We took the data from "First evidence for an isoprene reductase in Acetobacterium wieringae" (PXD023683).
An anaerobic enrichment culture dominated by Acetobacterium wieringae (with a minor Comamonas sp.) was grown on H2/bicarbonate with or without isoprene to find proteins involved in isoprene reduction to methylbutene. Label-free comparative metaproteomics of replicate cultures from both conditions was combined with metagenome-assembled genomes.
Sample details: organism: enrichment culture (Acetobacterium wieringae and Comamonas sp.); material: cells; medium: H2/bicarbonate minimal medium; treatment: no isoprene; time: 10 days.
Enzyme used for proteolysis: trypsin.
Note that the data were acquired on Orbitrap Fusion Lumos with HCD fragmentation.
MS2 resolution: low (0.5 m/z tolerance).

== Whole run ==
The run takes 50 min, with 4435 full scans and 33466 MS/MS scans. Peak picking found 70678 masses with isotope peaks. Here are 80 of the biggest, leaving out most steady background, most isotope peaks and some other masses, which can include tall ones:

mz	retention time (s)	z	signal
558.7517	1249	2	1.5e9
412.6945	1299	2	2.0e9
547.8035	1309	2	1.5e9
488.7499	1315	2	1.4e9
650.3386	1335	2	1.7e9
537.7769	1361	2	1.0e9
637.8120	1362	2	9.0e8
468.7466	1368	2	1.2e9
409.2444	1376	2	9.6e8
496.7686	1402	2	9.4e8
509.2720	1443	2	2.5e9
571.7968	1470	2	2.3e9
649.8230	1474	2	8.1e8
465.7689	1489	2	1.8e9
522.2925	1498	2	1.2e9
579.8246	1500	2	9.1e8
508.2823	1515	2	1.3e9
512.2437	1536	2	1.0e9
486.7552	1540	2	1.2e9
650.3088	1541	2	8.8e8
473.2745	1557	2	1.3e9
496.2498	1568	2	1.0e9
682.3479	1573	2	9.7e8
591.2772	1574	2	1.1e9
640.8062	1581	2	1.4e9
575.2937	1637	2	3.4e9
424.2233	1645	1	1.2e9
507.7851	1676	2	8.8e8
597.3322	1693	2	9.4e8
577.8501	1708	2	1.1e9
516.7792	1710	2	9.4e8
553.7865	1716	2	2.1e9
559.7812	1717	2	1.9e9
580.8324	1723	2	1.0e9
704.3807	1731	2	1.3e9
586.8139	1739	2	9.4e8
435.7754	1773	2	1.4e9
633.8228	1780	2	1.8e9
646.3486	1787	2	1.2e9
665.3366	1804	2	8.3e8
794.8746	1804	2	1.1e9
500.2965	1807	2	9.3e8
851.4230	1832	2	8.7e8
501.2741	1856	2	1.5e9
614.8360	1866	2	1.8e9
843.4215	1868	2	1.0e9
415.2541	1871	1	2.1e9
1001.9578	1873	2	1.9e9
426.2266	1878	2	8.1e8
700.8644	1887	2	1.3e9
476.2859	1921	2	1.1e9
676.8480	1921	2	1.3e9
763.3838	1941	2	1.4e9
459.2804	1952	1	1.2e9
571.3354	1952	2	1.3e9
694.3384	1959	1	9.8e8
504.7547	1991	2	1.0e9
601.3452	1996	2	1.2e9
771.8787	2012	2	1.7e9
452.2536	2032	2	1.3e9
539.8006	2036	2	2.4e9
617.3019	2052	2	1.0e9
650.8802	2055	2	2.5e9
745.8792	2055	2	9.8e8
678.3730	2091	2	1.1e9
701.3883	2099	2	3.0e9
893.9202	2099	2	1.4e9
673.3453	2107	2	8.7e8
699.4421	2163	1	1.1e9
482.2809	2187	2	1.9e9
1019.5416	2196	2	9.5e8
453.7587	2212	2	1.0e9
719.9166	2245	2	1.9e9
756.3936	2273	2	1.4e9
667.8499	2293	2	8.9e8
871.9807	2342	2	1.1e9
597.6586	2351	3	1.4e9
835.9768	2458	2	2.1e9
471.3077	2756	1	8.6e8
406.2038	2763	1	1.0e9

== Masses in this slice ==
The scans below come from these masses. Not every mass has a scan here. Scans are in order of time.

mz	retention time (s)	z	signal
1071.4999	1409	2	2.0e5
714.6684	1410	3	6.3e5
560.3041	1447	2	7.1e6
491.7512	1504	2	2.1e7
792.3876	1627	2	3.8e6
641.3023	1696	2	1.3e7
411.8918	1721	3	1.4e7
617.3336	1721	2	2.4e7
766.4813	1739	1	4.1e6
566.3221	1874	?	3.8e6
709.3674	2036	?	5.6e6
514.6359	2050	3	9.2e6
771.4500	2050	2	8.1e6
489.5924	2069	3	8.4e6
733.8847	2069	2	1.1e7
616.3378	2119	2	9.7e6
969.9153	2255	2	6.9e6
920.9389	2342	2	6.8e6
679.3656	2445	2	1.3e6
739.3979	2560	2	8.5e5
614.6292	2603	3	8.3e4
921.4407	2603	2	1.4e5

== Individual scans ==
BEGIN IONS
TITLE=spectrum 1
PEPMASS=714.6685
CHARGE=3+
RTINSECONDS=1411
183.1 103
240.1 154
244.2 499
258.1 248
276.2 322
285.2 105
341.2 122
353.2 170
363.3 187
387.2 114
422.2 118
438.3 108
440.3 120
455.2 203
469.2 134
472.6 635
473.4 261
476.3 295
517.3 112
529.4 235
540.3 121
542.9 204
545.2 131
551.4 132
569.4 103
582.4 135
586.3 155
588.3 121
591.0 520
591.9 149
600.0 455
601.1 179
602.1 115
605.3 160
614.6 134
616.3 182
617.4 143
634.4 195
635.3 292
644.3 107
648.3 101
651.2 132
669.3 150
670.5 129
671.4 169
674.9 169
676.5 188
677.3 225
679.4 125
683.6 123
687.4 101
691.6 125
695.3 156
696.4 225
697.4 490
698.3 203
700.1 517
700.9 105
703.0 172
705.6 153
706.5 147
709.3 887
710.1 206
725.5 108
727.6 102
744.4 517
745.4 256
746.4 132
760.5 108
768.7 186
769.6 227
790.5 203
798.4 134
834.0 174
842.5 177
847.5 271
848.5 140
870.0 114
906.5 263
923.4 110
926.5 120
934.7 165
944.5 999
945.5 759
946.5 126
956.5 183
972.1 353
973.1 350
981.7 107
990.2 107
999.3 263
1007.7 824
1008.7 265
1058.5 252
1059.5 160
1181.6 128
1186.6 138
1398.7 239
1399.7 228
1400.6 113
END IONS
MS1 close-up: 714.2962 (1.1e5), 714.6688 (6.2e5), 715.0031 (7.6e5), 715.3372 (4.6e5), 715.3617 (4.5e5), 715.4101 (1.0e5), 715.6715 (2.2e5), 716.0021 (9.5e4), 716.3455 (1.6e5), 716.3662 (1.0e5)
Leading candidate: KAMEFHPDKNPGNAEAEEK, high, 99%
Peak labels:
- 276.2: y2
- 387.2: y3-H2O
- 472.6: y9(2+)
- 476.3: y4
- 542.9: b9(2+)
- 588.3: y5-NH3
- 591.0: b10-H2O(2+)
- 600.0: b10(2+)
- 605.3: y5
- 676.5: y6
- 700.1: y13(2+)
- 744.4: b6
- 745.4: b6 iso1
- 768.7: y14(2+)
- 769.6: b14(2+)
- 790.5: y7
- 834.0: b15(2+)
- 847.5: y8
- 848.5: y8 iso1
- 906.5: y16(2+)
- 944.5: y9
- 945.5: y9 iso1
- 956.5: b8
- 972.1: y17(2+)
- 1007.7: y18(2+)
- 1058.5: y10
- 1059.5: y10 iso1
- 1186.6: y11
- 1398.7: y13
- 1399.7: y13 iso1

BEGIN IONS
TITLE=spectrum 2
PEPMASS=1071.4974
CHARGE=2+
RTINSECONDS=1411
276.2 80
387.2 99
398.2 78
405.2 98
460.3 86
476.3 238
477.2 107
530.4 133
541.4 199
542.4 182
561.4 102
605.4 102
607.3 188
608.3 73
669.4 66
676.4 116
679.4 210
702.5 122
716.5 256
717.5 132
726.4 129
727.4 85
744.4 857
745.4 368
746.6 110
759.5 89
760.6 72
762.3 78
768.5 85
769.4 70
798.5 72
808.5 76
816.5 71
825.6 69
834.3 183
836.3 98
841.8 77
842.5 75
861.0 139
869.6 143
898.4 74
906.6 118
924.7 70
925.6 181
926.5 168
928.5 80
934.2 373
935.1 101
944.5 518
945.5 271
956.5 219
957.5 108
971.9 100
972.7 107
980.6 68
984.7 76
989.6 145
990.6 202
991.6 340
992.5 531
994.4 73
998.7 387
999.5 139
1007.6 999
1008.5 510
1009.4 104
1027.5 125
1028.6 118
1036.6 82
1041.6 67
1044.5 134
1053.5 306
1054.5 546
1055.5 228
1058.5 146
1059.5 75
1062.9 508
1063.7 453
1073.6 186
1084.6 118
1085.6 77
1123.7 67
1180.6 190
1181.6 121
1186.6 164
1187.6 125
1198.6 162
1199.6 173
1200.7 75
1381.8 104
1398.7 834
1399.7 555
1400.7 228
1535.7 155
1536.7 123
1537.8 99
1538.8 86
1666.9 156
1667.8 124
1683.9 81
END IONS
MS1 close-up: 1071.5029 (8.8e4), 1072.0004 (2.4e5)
Same neutral mass as scan 1, in a different charge state and at about the same time. Recurring here: scan 1's y6, y9, y10, y11, y13, y14(2+), y16(2+) and y18(2+).
Leading candidate: KAMEFHPDKNPGNAEAEEK, high, 99%
Peak labels:
- 276.2: y2
- 405.2: y3
- 460.3: b4
- 476.3: y4
- 605.4: y5
- 607.3: b5
- 608.3: b5 iso1
- 676.4: y6
- 716.5: a6
- 726.4: b6-H2O
- 744.4: b6
- 745.4: b6 iso1
- 768.5: y14(2+)
- 869.6: b16(2+)
- 906.6: y16(2+)
- 928.5: a8
- 934.2: b17(2+)
- 944.5: y9
- 945.5: y9 iso1
- 956.5: b8
- 957.5: b8 iso1
- 998.7: b18(2+) or y18-H2O(2+)
- 1007.6: y18(2+)
- 1041.6: y10-NH3
- 1058.5: y10
- 1059.5: y10 iso1
- 1062.9: p-H2O(2+)
- 1084.6: b9
- 1085.6: b9 iso1
- 1180.6: b10-H2O
- 1186.6: y11
- 1187.6: y11 iso1
- 1198.6: b10
- 1398.7: y13
- 1399.7: y13 iso1
- 1535.7: y14
- 1536.7: y14 iso1
- 1666.9: b15
- 1667.8: b15 iso1

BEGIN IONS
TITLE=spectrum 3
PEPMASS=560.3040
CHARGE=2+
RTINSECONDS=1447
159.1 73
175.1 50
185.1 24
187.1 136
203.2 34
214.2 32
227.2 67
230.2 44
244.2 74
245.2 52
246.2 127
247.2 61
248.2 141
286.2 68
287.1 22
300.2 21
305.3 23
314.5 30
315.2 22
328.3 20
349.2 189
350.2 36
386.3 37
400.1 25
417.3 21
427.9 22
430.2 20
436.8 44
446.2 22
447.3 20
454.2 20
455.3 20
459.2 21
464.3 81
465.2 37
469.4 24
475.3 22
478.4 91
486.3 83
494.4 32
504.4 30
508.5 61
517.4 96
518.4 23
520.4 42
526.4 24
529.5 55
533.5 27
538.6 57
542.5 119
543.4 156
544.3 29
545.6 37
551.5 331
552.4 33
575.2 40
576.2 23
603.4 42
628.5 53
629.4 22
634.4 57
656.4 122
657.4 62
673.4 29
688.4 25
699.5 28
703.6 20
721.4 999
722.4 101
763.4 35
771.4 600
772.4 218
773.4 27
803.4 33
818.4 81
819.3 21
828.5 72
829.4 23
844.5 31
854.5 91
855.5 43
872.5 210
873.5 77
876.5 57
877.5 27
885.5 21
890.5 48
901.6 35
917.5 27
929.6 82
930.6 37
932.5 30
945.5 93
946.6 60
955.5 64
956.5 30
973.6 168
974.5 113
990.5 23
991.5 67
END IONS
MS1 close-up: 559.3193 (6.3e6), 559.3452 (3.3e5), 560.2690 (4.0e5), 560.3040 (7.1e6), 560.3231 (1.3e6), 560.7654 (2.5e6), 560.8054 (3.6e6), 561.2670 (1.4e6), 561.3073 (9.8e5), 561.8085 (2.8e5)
Leading candidate: SRIEGIDTTK, high, 99%
Peak labels:
- 227.2: b2-NH3
- 230.2: y2-H2O
- 244.2: b2
- 248.2: y2
- 349.2: y3
- 350.2: y3 iso1
- 464.3: y4
- 486.3: b4
- 543.4: b5
- 544.3: b5 iso1
- 551.5: p-H2O(2+)
- 634.4: y6
- 656.4: b6
- 657.4: b6 iso1
- 763.4: y7
- 771.4: b7
- 772.4: b7 iso1
- 854.5: b8-H2O
- 872.5: b8
- 873.5: b8 iso1
- 876.5: y8
- 877.5: y8 iso1
- 945.5: a9
- 955.5: b9-H2O
- 973.6: b9
- 974.5: b9 iso1

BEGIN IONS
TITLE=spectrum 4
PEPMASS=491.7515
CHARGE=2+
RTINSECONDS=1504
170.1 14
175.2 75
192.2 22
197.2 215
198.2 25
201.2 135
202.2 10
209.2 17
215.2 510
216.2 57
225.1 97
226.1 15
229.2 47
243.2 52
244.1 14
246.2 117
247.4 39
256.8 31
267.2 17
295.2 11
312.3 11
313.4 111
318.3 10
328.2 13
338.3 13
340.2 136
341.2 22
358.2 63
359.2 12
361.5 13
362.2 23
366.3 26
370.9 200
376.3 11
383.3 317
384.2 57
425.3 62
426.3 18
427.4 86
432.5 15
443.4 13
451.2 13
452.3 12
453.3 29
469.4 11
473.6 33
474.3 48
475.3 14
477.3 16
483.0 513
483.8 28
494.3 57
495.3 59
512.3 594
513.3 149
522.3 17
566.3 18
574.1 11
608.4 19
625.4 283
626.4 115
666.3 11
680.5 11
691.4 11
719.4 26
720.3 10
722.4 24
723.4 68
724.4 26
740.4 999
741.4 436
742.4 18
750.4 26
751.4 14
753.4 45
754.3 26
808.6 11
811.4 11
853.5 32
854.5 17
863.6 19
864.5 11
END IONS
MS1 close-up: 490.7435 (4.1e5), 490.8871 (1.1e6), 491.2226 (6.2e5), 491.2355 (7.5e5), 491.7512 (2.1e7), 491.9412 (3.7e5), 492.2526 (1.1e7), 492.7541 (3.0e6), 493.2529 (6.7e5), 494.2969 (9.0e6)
Leading candidate: EIDIEHAR, high, 99%
Peak labels:
- 175.2: y1
- 215.2: a2
- 225.1: b2-H2O
- 229.2: y2-NH3
- 243.2: b2
- 246.2: y2
- 256.8: y4(2+)
- 313.4: y5(2+)
- 340.2: b3-H2O
- 358.2: b3
- 359.2: b3 iso1
- 366.3: y3-NH3
- 370.9: y6(2+)
- 383.3: y3
- 384.2: y3 iso1
- 427.4: y7(2+)
- 453.3: b4-H2O
- 483.0: p-H2O(2+)
- 494.3: y4-H2O
- 495.3: y4-NH3
- 512.3: y4
- 513.3: y4 iso1
- 625.4: y5
- 626.4: y5 iso1
- 719.4: b6-H2O
- 720.3: b6-H2O iso1
- 722.4: y6-H2O
- 723.4: y6-NH3
- 724.4: y6-NH3 iso1
- 740.4: y6
- 741.4: y6 iso1
- 853.5: y7
- 854.5: y7 iso1

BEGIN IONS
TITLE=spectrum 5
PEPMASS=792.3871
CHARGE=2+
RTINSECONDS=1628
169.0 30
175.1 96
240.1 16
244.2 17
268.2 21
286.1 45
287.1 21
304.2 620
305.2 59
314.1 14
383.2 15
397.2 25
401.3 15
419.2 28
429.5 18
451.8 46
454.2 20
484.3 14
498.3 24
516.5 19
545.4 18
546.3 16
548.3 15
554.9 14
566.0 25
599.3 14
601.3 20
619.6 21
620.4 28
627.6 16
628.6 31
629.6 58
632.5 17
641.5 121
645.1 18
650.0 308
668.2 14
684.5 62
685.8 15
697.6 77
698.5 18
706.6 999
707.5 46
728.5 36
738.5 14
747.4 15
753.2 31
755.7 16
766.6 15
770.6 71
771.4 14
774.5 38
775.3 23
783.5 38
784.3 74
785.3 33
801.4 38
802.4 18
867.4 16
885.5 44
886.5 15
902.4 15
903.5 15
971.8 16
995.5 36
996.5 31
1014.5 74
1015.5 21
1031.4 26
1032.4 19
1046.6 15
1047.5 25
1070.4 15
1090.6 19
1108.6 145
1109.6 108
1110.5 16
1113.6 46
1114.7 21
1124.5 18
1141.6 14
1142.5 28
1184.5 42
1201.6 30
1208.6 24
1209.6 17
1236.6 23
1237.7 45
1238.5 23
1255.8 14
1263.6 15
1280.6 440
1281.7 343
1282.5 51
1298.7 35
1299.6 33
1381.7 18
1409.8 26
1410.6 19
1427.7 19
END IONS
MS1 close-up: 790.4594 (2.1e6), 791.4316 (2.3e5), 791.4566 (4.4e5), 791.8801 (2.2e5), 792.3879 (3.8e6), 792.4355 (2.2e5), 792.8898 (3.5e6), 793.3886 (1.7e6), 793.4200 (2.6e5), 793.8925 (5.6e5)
Leading candidate: GDLPAVETPREDER, high, 99%
Peak labels:
- 175.1: y1
- 268.2: b3-H2O
- 304.2: y2
- 419.2: y3
- 451.8: y7(2+)
- 454.2: b5
- 566.0: y9(2+)
- 601.3: y10(2+)
- 650.0: y11(2+)
- 706.6: y12(2+)
- 801.4: y6
- 802.4: y6 iso1
- 885.5: y7-NH3
- 886.5: y7-NH3 iso1
- 1014.5: y8-NH3
- 1015.5: y8-NH3 iso1
- 1031.4: y8
- 1032.4: y8 iso1
- 1113.6: y9-NH3
- 1114.7: y9-NH3 iso1
- 1184.5: y10-NH3
- 1201.6: y10
- 1280.6: b12
- 1281.7: b12 iso1
- 1298.7: y11
- 1299.6: y11 iso1
- 1409.8: b13
- 1410.6: b13 iso1

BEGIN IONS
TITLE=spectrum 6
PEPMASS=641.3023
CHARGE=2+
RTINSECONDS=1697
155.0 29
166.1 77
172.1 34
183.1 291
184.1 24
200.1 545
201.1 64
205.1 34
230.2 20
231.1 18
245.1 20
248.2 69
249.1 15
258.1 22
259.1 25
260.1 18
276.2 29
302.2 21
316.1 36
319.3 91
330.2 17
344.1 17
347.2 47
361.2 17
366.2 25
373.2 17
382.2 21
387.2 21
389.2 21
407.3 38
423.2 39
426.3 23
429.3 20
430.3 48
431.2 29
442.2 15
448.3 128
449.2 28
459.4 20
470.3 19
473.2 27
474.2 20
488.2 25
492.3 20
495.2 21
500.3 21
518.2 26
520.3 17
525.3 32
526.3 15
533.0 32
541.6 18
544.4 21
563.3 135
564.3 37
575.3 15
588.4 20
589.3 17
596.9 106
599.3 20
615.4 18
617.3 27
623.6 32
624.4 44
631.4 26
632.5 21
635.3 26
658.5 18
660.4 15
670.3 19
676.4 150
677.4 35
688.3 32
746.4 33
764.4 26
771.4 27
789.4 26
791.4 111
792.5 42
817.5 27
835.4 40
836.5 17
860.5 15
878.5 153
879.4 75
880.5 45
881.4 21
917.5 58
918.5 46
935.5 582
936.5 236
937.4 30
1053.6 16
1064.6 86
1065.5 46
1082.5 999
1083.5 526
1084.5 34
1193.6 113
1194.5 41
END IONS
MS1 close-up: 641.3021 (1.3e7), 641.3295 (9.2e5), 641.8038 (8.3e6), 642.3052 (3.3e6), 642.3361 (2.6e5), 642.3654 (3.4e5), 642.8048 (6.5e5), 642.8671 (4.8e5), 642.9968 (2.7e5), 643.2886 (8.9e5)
Leading candidate: AQFGSDLDEATK, high, 99%
Peak labels:
- 172.1: a2
- 183.1: b2-NH3
- 200.1: b2
- 248.2: y2
- 302.2: y3-NH3
- 319.3: y3 or a3
- 347.2: b3
- 387.2: b4-NH3
- 430.3: y4-H2O
- 448.3: y4
- 449.2: y4 iso1
- 473.2: b5-H2O
- 563.3: y5
- 564.3: y5 iso1
- 596.9: y11-H2O(2+)
- 676.4: y6
- 677.4: y6 iso1
- 791.4: y7
- 792.5: y7 iso1
- 817.5: b8-NH3
- 878.5: y8
- 879.4: y8 iso1
- 917.5: y9-H2O
- 935.5: y9
- 936.5: y9 iso1
- 1064.6: y10-H2O
- 1082.5: y10
- 1083.5: y10 iso1
- 1193.6: y11-NH3
- 1194.5: y11-NH3 iso1

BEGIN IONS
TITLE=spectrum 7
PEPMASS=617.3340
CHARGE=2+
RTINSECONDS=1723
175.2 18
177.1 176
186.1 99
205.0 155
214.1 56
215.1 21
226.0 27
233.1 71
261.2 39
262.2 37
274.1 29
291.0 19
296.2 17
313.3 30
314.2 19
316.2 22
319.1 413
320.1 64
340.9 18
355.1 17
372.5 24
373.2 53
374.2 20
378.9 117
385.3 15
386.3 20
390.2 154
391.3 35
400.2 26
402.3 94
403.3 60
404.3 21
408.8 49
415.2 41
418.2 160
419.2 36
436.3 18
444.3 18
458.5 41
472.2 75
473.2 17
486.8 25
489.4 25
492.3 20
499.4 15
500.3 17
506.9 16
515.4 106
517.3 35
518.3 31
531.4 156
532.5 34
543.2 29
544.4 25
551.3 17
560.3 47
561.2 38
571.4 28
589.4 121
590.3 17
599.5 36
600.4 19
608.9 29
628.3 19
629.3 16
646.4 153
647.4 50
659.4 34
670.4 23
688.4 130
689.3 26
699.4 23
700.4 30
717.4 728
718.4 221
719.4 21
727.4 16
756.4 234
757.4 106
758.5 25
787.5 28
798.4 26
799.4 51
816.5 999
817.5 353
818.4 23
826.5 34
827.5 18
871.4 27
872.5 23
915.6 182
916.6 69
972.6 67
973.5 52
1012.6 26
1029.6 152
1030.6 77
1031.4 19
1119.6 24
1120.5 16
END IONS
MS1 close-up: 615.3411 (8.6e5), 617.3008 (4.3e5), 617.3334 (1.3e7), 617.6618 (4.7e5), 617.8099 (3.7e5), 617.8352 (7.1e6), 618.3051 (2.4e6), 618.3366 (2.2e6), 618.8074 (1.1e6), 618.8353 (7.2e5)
Leading candidate: GFNVVADEVRK, high, 99%
Peak labels:
- 177.1: a2
- 205.0: b2
- 319.1: b3
- 390.2: a4
- 400.2: b4-H2O
- 402.3: y3
- 408.8: y7(2+)
- 418.2: b4
- 419.2: b4 iso1
- 489.4: a5
- 515.4: y9(2+)
- 517.3: b5
- 531.4: y4
- 532.5: y4 iso1
- 571.4: b6-NH3
- 646.4: y5
- 647.4: y5 iso1
- 699.4: y6-H2O
- 700.4: y6-NH3
- 717.4: y6
- 718.4: y6 iso1
- 798.4: y7-H2O
- 799.4: y7-NH3
- 816.5: y7
- 817.5: y7 iso1
- 915.6: y8
- 916.6: y8 iso1
- 1012.6: y9-NH3
- 1029.6: y9
- 1030.6: y9 iso1

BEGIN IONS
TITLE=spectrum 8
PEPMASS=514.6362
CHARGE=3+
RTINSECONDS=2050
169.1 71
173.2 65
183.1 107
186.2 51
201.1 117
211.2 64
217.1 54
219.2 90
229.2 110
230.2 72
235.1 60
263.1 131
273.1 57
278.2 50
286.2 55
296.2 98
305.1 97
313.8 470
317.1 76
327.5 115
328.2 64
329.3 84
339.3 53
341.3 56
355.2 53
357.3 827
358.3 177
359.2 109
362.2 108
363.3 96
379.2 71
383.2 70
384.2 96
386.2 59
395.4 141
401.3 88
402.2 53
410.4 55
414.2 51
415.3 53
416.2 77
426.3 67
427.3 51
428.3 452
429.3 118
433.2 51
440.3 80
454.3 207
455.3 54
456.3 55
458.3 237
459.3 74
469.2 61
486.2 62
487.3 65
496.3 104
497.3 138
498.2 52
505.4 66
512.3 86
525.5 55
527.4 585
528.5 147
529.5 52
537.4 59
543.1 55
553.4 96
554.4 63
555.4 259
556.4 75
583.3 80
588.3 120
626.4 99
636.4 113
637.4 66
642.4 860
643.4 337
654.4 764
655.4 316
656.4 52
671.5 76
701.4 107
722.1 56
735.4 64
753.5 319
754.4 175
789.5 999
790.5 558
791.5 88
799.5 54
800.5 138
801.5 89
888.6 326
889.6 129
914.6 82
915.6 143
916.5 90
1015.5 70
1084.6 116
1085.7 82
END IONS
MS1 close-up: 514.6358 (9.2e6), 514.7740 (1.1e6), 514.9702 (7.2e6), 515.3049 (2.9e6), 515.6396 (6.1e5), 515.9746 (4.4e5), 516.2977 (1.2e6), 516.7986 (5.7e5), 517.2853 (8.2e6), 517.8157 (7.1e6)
Leading candidate: VTKEPVVFDVAPLK, low, 50%; alternatively VTKEPVVFDVAPIK, low, 50%
Peak labels for the first candidate:
- 173.2: a2
- 183.1: b2-H2O
- 201.1: b2
- 278.2: b5(2+)
- 329.3: b3
- 339.3: y3-H2O
- 357.3: y3
- 358.3: y3 iso1
- 395.4: y7(2+)
- 428.3: y4
- 429.3: y4 iso1
- 440.3: b4-H2O
- 458.3: b4
- 459.3: b4 iso1
- 527.4: y5
- 528.5: y5 iso1
- 537.4: b5-H2O
- 555.4: b5
- 556.4: b5 iso1
- 626.4: a6
- 636.4: b6-H2O
- 642.4: y6
- 643.4: y6 iso1
- 654.4: b6
- 655.4: b6 iso1
- 671.5: y12(2+)
- 722.1: y13(2+)
- 735.4: b7-H2O
- 753.5: b7
- 754.4: b7 iso1
- 789.5: y7
- 790.5: y7 iso1
- 888.6: y8
- 889.6: y8 iso1
- 1015.5: b9
- 1084.6: y10
- 1085.7: y10 iso1

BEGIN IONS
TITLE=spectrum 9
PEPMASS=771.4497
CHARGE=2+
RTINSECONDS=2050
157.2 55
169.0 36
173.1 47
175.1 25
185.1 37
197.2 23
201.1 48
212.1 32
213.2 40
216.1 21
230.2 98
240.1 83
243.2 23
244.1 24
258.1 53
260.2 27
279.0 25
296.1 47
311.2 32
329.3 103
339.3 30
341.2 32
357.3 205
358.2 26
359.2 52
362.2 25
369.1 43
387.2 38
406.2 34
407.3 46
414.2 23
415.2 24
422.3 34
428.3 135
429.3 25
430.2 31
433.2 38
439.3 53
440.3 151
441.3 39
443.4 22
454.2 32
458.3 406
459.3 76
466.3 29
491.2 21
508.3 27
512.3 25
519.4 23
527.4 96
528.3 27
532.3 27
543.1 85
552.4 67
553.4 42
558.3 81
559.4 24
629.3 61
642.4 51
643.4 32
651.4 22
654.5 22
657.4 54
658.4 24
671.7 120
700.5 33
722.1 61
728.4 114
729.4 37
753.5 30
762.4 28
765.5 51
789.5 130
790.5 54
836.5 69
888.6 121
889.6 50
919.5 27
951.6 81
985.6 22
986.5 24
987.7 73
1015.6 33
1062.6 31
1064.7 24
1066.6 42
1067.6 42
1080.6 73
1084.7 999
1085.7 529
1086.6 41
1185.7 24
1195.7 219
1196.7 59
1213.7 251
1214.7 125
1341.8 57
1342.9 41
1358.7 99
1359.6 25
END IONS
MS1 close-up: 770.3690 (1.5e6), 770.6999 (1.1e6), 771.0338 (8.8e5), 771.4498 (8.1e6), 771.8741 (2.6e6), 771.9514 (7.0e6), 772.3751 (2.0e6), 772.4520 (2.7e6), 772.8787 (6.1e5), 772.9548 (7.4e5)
Leading candidate: VTKEPVVFDVAPLK, low, 50%; alternatively VTKEPVVFDVAPIK, low, 50%
Peak labels for the first candidate:
- 173.1: a2
- 201.1: b2
- 243.2: y2-NH3
- 260.2: y2
- 311.2: b3-H2O
- 329.3: b3
- 339.3: y3-H2O
- 357.3: y3
- 358.2: y3 iso1
- 428.3: y4
- 429.3: y4 iso1
- 440.3: b4-H2O
- 458.3: b4
- 459.3: b4 iso1
- 527.4: y5
- 528.3: y5 iso1
- 543.1: y10(2+)
- 642.4: y6
- 654.5: b6
- 671.7: y12(2+)
- 753.5: b7
- 789.5: y7
- 790.5: y7 iso1
- 888.6: y8
- 889.6: y8 iso1
- 987.7: y9
- 1015.6: b9
- 1066.6: y10-H2O
- 1067.6: y10-NH3
- 1084.7: y10
- 1085.7: y10 iso1
- 1185.7: b11
- 1195.7: y11-H2O
- 1213.7: y11
- 1214.7: y11 iso1
- 1341.8: y12
- 1342.9: y12 iso1

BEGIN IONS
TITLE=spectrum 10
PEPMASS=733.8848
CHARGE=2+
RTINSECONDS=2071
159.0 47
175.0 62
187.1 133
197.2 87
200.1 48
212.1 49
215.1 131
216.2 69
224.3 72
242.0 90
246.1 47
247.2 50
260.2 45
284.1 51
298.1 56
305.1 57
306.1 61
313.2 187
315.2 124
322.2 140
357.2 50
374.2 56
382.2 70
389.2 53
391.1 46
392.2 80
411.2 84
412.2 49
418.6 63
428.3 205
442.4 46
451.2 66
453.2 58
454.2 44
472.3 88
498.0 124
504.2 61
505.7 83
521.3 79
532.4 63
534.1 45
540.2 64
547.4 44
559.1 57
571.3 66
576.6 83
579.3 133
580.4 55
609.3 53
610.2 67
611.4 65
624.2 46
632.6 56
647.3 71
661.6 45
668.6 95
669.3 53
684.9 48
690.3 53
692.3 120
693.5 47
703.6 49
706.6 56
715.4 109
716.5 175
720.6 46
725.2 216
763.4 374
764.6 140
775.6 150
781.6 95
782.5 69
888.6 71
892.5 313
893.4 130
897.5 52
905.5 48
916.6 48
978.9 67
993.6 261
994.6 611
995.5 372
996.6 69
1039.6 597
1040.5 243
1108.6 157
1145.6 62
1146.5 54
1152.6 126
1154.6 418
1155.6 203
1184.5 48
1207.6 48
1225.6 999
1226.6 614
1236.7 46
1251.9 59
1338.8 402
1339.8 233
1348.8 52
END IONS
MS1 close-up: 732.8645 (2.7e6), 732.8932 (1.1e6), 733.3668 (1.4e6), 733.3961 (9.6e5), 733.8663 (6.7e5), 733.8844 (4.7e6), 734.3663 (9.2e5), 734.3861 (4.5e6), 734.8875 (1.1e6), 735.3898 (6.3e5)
Leading candidate: KLADFEAIQEFR, high, 99%
Peak labels:
- 175.0: y1
- 224.3: b2-H2O
- 305.1: y2-NH3
- 313.2: b3
- 322.2: y2
- 411.2: b4-NH3
- 428.3: b4
- 451.2: y3
- 547.4: a5
- 579.3: y4
- 580.4: y4 iso1
- 692.3: y5
- 693.5: y5 iso1
- 725.2: p-H2O(2+)
- 763.4: y6
- 764.6: y6 iso1
- 775.6: b7
- 888.6: b8
- 892.5: y7
- 893.4: y7 iso1
- 1039.6: y8
- 1040.5: y8 iso1
- 1145.6: b10
- 1146.5: b10 iso1
- 1154.6: y9
- 1155.6: y9 iso1
- 1207.6: y10-H2O
- 1225.6: y10
- 1226.6: y10 iso1
- 1338.8: y11
- 1339.8: y11 iso1

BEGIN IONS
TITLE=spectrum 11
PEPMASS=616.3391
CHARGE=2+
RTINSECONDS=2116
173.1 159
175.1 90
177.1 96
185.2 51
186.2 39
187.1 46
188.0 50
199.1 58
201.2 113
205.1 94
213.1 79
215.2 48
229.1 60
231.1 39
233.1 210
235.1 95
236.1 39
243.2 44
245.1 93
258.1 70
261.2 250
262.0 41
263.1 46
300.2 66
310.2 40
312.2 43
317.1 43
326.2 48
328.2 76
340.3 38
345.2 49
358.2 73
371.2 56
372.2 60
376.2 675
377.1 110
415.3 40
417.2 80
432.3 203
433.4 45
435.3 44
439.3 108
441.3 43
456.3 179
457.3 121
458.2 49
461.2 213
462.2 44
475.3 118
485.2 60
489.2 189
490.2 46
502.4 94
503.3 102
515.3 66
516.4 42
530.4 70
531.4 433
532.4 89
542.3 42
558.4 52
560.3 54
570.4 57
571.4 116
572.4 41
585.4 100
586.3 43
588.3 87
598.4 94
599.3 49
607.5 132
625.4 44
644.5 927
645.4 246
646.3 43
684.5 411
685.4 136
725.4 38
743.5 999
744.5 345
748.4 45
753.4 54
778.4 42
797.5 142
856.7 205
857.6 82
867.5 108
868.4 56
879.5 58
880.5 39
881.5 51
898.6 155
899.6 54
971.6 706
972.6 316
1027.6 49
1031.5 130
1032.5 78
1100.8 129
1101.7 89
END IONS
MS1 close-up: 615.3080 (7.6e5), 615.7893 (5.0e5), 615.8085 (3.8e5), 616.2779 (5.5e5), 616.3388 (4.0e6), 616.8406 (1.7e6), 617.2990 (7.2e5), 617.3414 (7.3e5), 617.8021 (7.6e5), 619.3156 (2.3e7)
Leading candidate: MEDIVIVSAVR, high, 99%
Peak labels:
- 175.1: y1
- 233.1: a2
- 243.2: b2-H2O
- 261.2: b2
- 328.2: y3-NH3
- 345.2: y3
- 358.2: b3-H2O
- 376.2: b3
- 377.1: b3 iso1
- 415.3: y4-NH3
- 432.3: y4
- 433.4: y4 iso1
- 461.2: a4
- 489.2: b4
- 490.2: b4 iso1
- 531.4: y5
- 532.4: y5 iso1
- 560.3: a5
- 570.4: b5-H2O
- 588.3: b5
- 607.5: p-H2O(2+)
- 644.5: y6
- 645.4: y6 iso1
- 725.4: y7-H2O
- 743.5: y7
- 744.5: y7 iso1
- 856.7: y8
- 857.6: y8 iso1
- 971.6: y9
- 972.6: y9 iso1
- 1100.8: y10
- 1101.7: y10 iso1

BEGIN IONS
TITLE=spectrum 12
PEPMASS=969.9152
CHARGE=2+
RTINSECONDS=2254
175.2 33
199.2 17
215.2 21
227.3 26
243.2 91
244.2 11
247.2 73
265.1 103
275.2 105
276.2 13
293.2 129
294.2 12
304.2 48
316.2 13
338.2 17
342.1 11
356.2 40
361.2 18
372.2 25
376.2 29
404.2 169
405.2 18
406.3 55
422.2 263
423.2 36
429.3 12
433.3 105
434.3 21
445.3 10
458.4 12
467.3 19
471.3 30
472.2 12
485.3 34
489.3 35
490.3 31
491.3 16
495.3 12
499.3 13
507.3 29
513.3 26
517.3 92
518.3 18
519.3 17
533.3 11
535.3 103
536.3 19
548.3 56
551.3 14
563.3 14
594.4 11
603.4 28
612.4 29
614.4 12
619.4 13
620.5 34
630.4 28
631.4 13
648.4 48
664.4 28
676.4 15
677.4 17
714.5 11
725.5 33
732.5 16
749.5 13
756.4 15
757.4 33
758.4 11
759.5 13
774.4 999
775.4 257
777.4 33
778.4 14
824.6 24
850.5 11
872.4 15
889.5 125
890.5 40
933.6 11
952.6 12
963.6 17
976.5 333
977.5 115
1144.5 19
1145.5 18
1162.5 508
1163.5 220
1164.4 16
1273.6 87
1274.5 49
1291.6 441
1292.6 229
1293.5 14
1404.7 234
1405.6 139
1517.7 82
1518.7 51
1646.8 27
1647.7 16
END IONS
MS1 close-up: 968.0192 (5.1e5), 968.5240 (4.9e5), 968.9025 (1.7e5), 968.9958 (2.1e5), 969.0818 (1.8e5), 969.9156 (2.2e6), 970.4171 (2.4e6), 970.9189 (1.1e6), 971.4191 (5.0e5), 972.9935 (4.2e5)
Leading candidate: EYELLEWSDPEDEER, high, 99%
Peak labels:
- 175.2: y1
- 265.1: a2
- 275.2: b2-H2O
- 293.2: b2
- 304.2: y2
- 404.2: b3-H2O
- 405.2: b3-H2O iso1
- 422.2: b3
- 423.2: b3 iso1
- 433.3: y3
- 434.3: y3 iso1
- 507.3: a4
- 517.3: b4-H2O
- 518.3: b4-H2O iso1
- 535.3: b4
- 536.3: b4 iso1
- 548.3: y4
- 620.5: a5
- 630.4: b5-H2O
- 631.4: b5-H2O iso1
- 648.4: b5
- 677.4: y5
- 757.4: y6-NH3
- 758.4: y6-NH3 iso1
- 774.4: y6
- 775.4: y6 iso1
- 777.4: b6
- 778.4: b6 iso1
- 889.5: y7
- 890.5: y7 iso1
- 976.5: y8
- 977.5: y8 iso1
- 1162.5: y9
- 1163.5: y9 iso1
- 1273.6: y10-H2O
- 1291.6: y10
- 1292.6: y10 iso1
- 1404.7: y11
- 1405.6: y11 iso1
- 1517.7: y12
- 1518.7: y12 iso1
- 1646.8: y13
- 1647.7: y13 iso1

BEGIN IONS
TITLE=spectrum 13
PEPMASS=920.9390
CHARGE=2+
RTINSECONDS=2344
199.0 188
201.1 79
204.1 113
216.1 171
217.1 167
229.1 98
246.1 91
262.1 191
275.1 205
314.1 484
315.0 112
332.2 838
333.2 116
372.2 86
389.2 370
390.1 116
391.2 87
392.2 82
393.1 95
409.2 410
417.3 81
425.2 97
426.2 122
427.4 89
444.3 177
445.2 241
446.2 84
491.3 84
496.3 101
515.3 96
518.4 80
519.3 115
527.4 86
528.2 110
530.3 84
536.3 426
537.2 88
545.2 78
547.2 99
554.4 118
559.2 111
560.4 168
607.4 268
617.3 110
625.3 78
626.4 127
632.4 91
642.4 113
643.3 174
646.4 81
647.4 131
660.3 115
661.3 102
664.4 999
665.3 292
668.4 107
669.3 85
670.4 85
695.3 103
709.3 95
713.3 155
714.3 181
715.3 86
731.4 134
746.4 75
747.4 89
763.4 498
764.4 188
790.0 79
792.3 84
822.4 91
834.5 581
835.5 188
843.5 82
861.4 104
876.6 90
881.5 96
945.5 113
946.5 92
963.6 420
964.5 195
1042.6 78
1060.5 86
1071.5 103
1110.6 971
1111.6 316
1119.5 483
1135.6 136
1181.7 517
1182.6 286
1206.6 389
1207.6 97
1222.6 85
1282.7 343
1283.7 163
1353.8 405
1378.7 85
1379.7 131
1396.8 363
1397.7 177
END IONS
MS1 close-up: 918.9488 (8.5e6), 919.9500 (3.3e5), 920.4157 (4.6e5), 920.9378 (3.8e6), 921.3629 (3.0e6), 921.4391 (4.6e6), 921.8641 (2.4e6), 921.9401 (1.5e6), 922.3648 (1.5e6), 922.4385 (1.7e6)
Leading candidate: DTDLNTAFEAVGAFNAGK, high, 99%
Peak labels:
- 199.0: b2-H2O
- 204.1: y2
- 217.1: b2
- 275.1: y3
- 314.1: b3-H2O
- 332.2: b3
- 372.2: y4-NH3
- 389.2: y4
- 390.1: y4 iso1
- 417.3: a4
- 445.2: b4
- 446.2: b4 iso1
- 518.4: y5-H2O
- 519.3: y5-NH3
- 536.3: y5
- 537.2: y5 iso1
- 559.2: b5
- 607.4: y6
- 643.3: b6-NH3
- 646.4: y7-H2O
- 660.3: b6
- 664.4: y7
- 665.3: y7 iso1
- 713.3: b7-H2O
- 714.3: b7-NH3
- 715.3: b7-NH3 iso1
- 731.4: b7
- 763.4: y8
- 764.4: y8 iso1
- 834.5: y9
- 835.5: y9 iso1
- 861.4: b8-NH3
- 945.5: y10-H2O
- 963.6: y10
- 964.5: y10 iso1
- 1060.5: b10-H2O
- 1110.6: y11
- 1111.6: y11 iso1
- 1181.7: y12
- 1182.6: y12 iso1
- 1282.7: y13
- 1283.7: y13 iso1
- 1378.7: y14-H2O
- 1379.7: y14-NH3
- 1396.8: y14
- 1397.7: y14 iso1

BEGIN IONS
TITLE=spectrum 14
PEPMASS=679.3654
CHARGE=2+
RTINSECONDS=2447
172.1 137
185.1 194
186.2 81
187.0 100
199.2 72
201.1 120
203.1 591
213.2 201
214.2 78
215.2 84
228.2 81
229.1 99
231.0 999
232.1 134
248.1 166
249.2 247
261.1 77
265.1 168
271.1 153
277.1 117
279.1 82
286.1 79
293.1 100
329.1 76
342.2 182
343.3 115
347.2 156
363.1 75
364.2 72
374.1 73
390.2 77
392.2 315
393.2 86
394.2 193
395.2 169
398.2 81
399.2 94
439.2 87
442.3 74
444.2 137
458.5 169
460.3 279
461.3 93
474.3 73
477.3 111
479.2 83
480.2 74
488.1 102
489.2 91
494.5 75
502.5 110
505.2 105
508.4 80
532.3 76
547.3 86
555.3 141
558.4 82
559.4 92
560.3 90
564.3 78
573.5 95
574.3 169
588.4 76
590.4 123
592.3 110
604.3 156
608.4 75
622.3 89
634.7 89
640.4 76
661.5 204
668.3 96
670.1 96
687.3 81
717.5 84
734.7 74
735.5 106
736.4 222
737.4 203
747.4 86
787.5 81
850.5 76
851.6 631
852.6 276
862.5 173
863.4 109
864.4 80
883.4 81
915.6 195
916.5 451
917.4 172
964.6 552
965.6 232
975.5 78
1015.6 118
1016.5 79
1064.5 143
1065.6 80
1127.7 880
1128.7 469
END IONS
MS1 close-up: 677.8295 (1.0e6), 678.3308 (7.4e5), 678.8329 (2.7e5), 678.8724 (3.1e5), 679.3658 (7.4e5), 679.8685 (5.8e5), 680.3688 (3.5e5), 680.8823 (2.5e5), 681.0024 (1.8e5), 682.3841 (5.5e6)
Leading candidate: TEYLDYILSIK, high, 99%
Peak labels:
- 203.1: a2
- 213.2: b2-H2O
- 231.0: b2
- 347.2: y3
- 394.2: b3
- 442.3: y4-H2O
- 460.3: y4
- 461.3: y4 iso1
- 479.2: a4
- 564.3: y9(2+)
- 573.5: y5
- 604.3: b5-H2O
- 622.3: b5
- 736.4: y6
- 851.6: y7
- 852.6: y7 iso1
- 964.6: y8
- 965.6: y8 iso1
- 1127.7: y9
- 1128.7: y9 iso1

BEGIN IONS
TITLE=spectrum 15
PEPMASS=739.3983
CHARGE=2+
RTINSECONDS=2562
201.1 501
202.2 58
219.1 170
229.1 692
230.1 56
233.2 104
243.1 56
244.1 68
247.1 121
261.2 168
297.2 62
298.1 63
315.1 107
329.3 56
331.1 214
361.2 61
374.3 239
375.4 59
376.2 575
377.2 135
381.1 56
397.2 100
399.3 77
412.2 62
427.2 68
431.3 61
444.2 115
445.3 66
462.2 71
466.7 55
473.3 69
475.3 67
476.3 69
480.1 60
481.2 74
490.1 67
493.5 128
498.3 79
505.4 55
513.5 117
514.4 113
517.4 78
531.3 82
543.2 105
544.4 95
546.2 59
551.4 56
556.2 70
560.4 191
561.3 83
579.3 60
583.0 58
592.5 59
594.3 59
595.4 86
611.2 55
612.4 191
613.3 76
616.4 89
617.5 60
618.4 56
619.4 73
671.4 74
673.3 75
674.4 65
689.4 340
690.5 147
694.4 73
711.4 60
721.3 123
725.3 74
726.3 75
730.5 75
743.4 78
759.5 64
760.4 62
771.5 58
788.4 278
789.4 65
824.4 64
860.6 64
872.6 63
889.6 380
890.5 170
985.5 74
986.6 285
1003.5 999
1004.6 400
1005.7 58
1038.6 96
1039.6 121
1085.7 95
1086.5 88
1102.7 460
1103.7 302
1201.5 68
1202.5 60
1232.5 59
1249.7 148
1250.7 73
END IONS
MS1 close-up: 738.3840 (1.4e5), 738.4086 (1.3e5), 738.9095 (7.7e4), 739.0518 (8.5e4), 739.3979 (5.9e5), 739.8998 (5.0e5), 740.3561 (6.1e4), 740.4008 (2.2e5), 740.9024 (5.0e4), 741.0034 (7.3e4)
Leading candidate: DLFVNTVESVLNK, high, 99%
Peak labels:
- 201.1: a2
- 229.1: b2
- 244.1: y2-NH3
- 261.2: y2
- 374.3: y3
- 375.4: y3 iso1
- 376.2: b3
- 377.2: b3 iso1
- 473.3: y4
- 475.3: b4
- 493.5: y9-H2O(2+)
- 560.4: y5
- 616.4: y11-H2O(2+)
- 671.4: y6-H2O
- 673.3: b6-NH3
- 689.4: y6
- 788.4: y7
- 872.6: y8-NH3
- 889.6: y8
- 890.5: y8 iso1
- 985.5: y9-H2O
- 986.6: y9-NH3
- 1003.5: y9
- 1004.6: y9 iso1
- 1085.7: y10-NH3
- 1102.7: y10
- 1103.7: y10 iso1
- 1249.7: y11
- 1250.7: y11 iso1

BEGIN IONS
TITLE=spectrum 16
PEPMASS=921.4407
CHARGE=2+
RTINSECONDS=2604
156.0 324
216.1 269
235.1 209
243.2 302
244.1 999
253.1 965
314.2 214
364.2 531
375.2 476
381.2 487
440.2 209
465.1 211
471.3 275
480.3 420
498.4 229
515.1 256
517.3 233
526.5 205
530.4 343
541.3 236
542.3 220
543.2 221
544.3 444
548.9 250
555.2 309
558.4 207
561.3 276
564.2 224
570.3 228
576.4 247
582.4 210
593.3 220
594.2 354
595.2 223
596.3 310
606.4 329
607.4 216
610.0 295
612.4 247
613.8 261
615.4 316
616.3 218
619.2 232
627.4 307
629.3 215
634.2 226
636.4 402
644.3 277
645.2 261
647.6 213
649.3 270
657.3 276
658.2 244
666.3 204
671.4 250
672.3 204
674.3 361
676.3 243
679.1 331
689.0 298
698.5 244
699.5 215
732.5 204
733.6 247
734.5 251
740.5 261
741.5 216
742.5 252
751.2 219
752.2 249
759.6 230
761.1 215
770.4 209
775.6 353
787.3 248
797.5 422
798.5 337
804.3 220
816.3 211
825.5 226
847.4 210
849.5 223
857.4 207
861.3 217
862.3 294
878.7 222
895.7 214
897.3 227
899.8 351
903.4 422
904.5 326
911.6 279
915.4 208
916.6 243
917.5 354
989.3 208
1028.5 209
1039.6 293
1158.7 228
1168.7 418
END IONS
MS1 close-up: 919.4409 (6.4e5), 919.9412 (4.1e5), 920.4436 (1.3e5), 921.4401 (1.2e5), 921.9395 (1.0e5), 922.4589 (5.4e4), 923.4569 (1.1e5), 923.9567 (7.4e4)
Leading candidate: NEMADLEELGFLVQPH, high, 99%
Peak labels:
- 156.0: y1
- 216.1: a2
- 235.1: y2-H2O
- 244.1: b2
- 253.1: y2
- 375.2: b3
- 381.2: y3
- 480.3: y4
- 543.2: b5-H2O
- 544.3: b5-NH3
- 561.3: b5
- 593.3: y5
- 657.3: b6-NH3
- 674.3: b6
- 734.5: y13(2+)
- 740.5: y6
- 797.5: y7
- 915.4: b8-NH3
- 1028.5: b9-NH3
- 1039.6: y9
- 1168.7: y10

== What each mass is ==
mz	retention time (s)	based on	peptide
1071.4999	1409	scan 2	KAMEFHPDKNPGNAEAEEK
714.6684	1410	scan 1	KAMEFHPDKNPGNAEAEEK
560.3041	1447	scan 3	SRIEGIDTTK
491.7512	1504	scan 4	EIDIEHAR
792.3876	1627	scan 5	GDLPAVETPREDER
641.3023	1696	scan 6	AQFGSDLDEATK
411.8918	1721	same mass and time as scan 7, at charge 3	GFNVVADEVRK
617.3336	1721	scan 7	GFNVVADEVRK
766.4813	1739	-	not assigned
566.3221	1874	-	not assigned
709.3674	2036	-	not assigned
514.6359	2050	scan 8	VTKEPVVFDVAPLK (I or L uncertain)
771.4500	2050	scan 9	VTKEPVVFDVAPLK (I or L uncertain)
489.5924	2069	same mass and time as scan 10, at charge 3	KLADFEAIQEFR
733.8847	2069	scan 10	KLADFEAIQEFR
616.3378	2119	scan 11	MEDIVIVSAVR
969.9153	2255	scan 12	EYELLEWSDPEDEER
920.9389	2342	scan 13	DTDLNTAFEAVGAFNAGK
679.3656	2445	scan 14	TEYLDYILSIK
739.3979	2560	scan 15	DLFVNTVESVLNK
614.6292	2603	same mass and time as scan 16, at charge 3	NEMADLEELGFLVQPH
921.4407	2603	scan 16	NEMADLEELGFLVQPH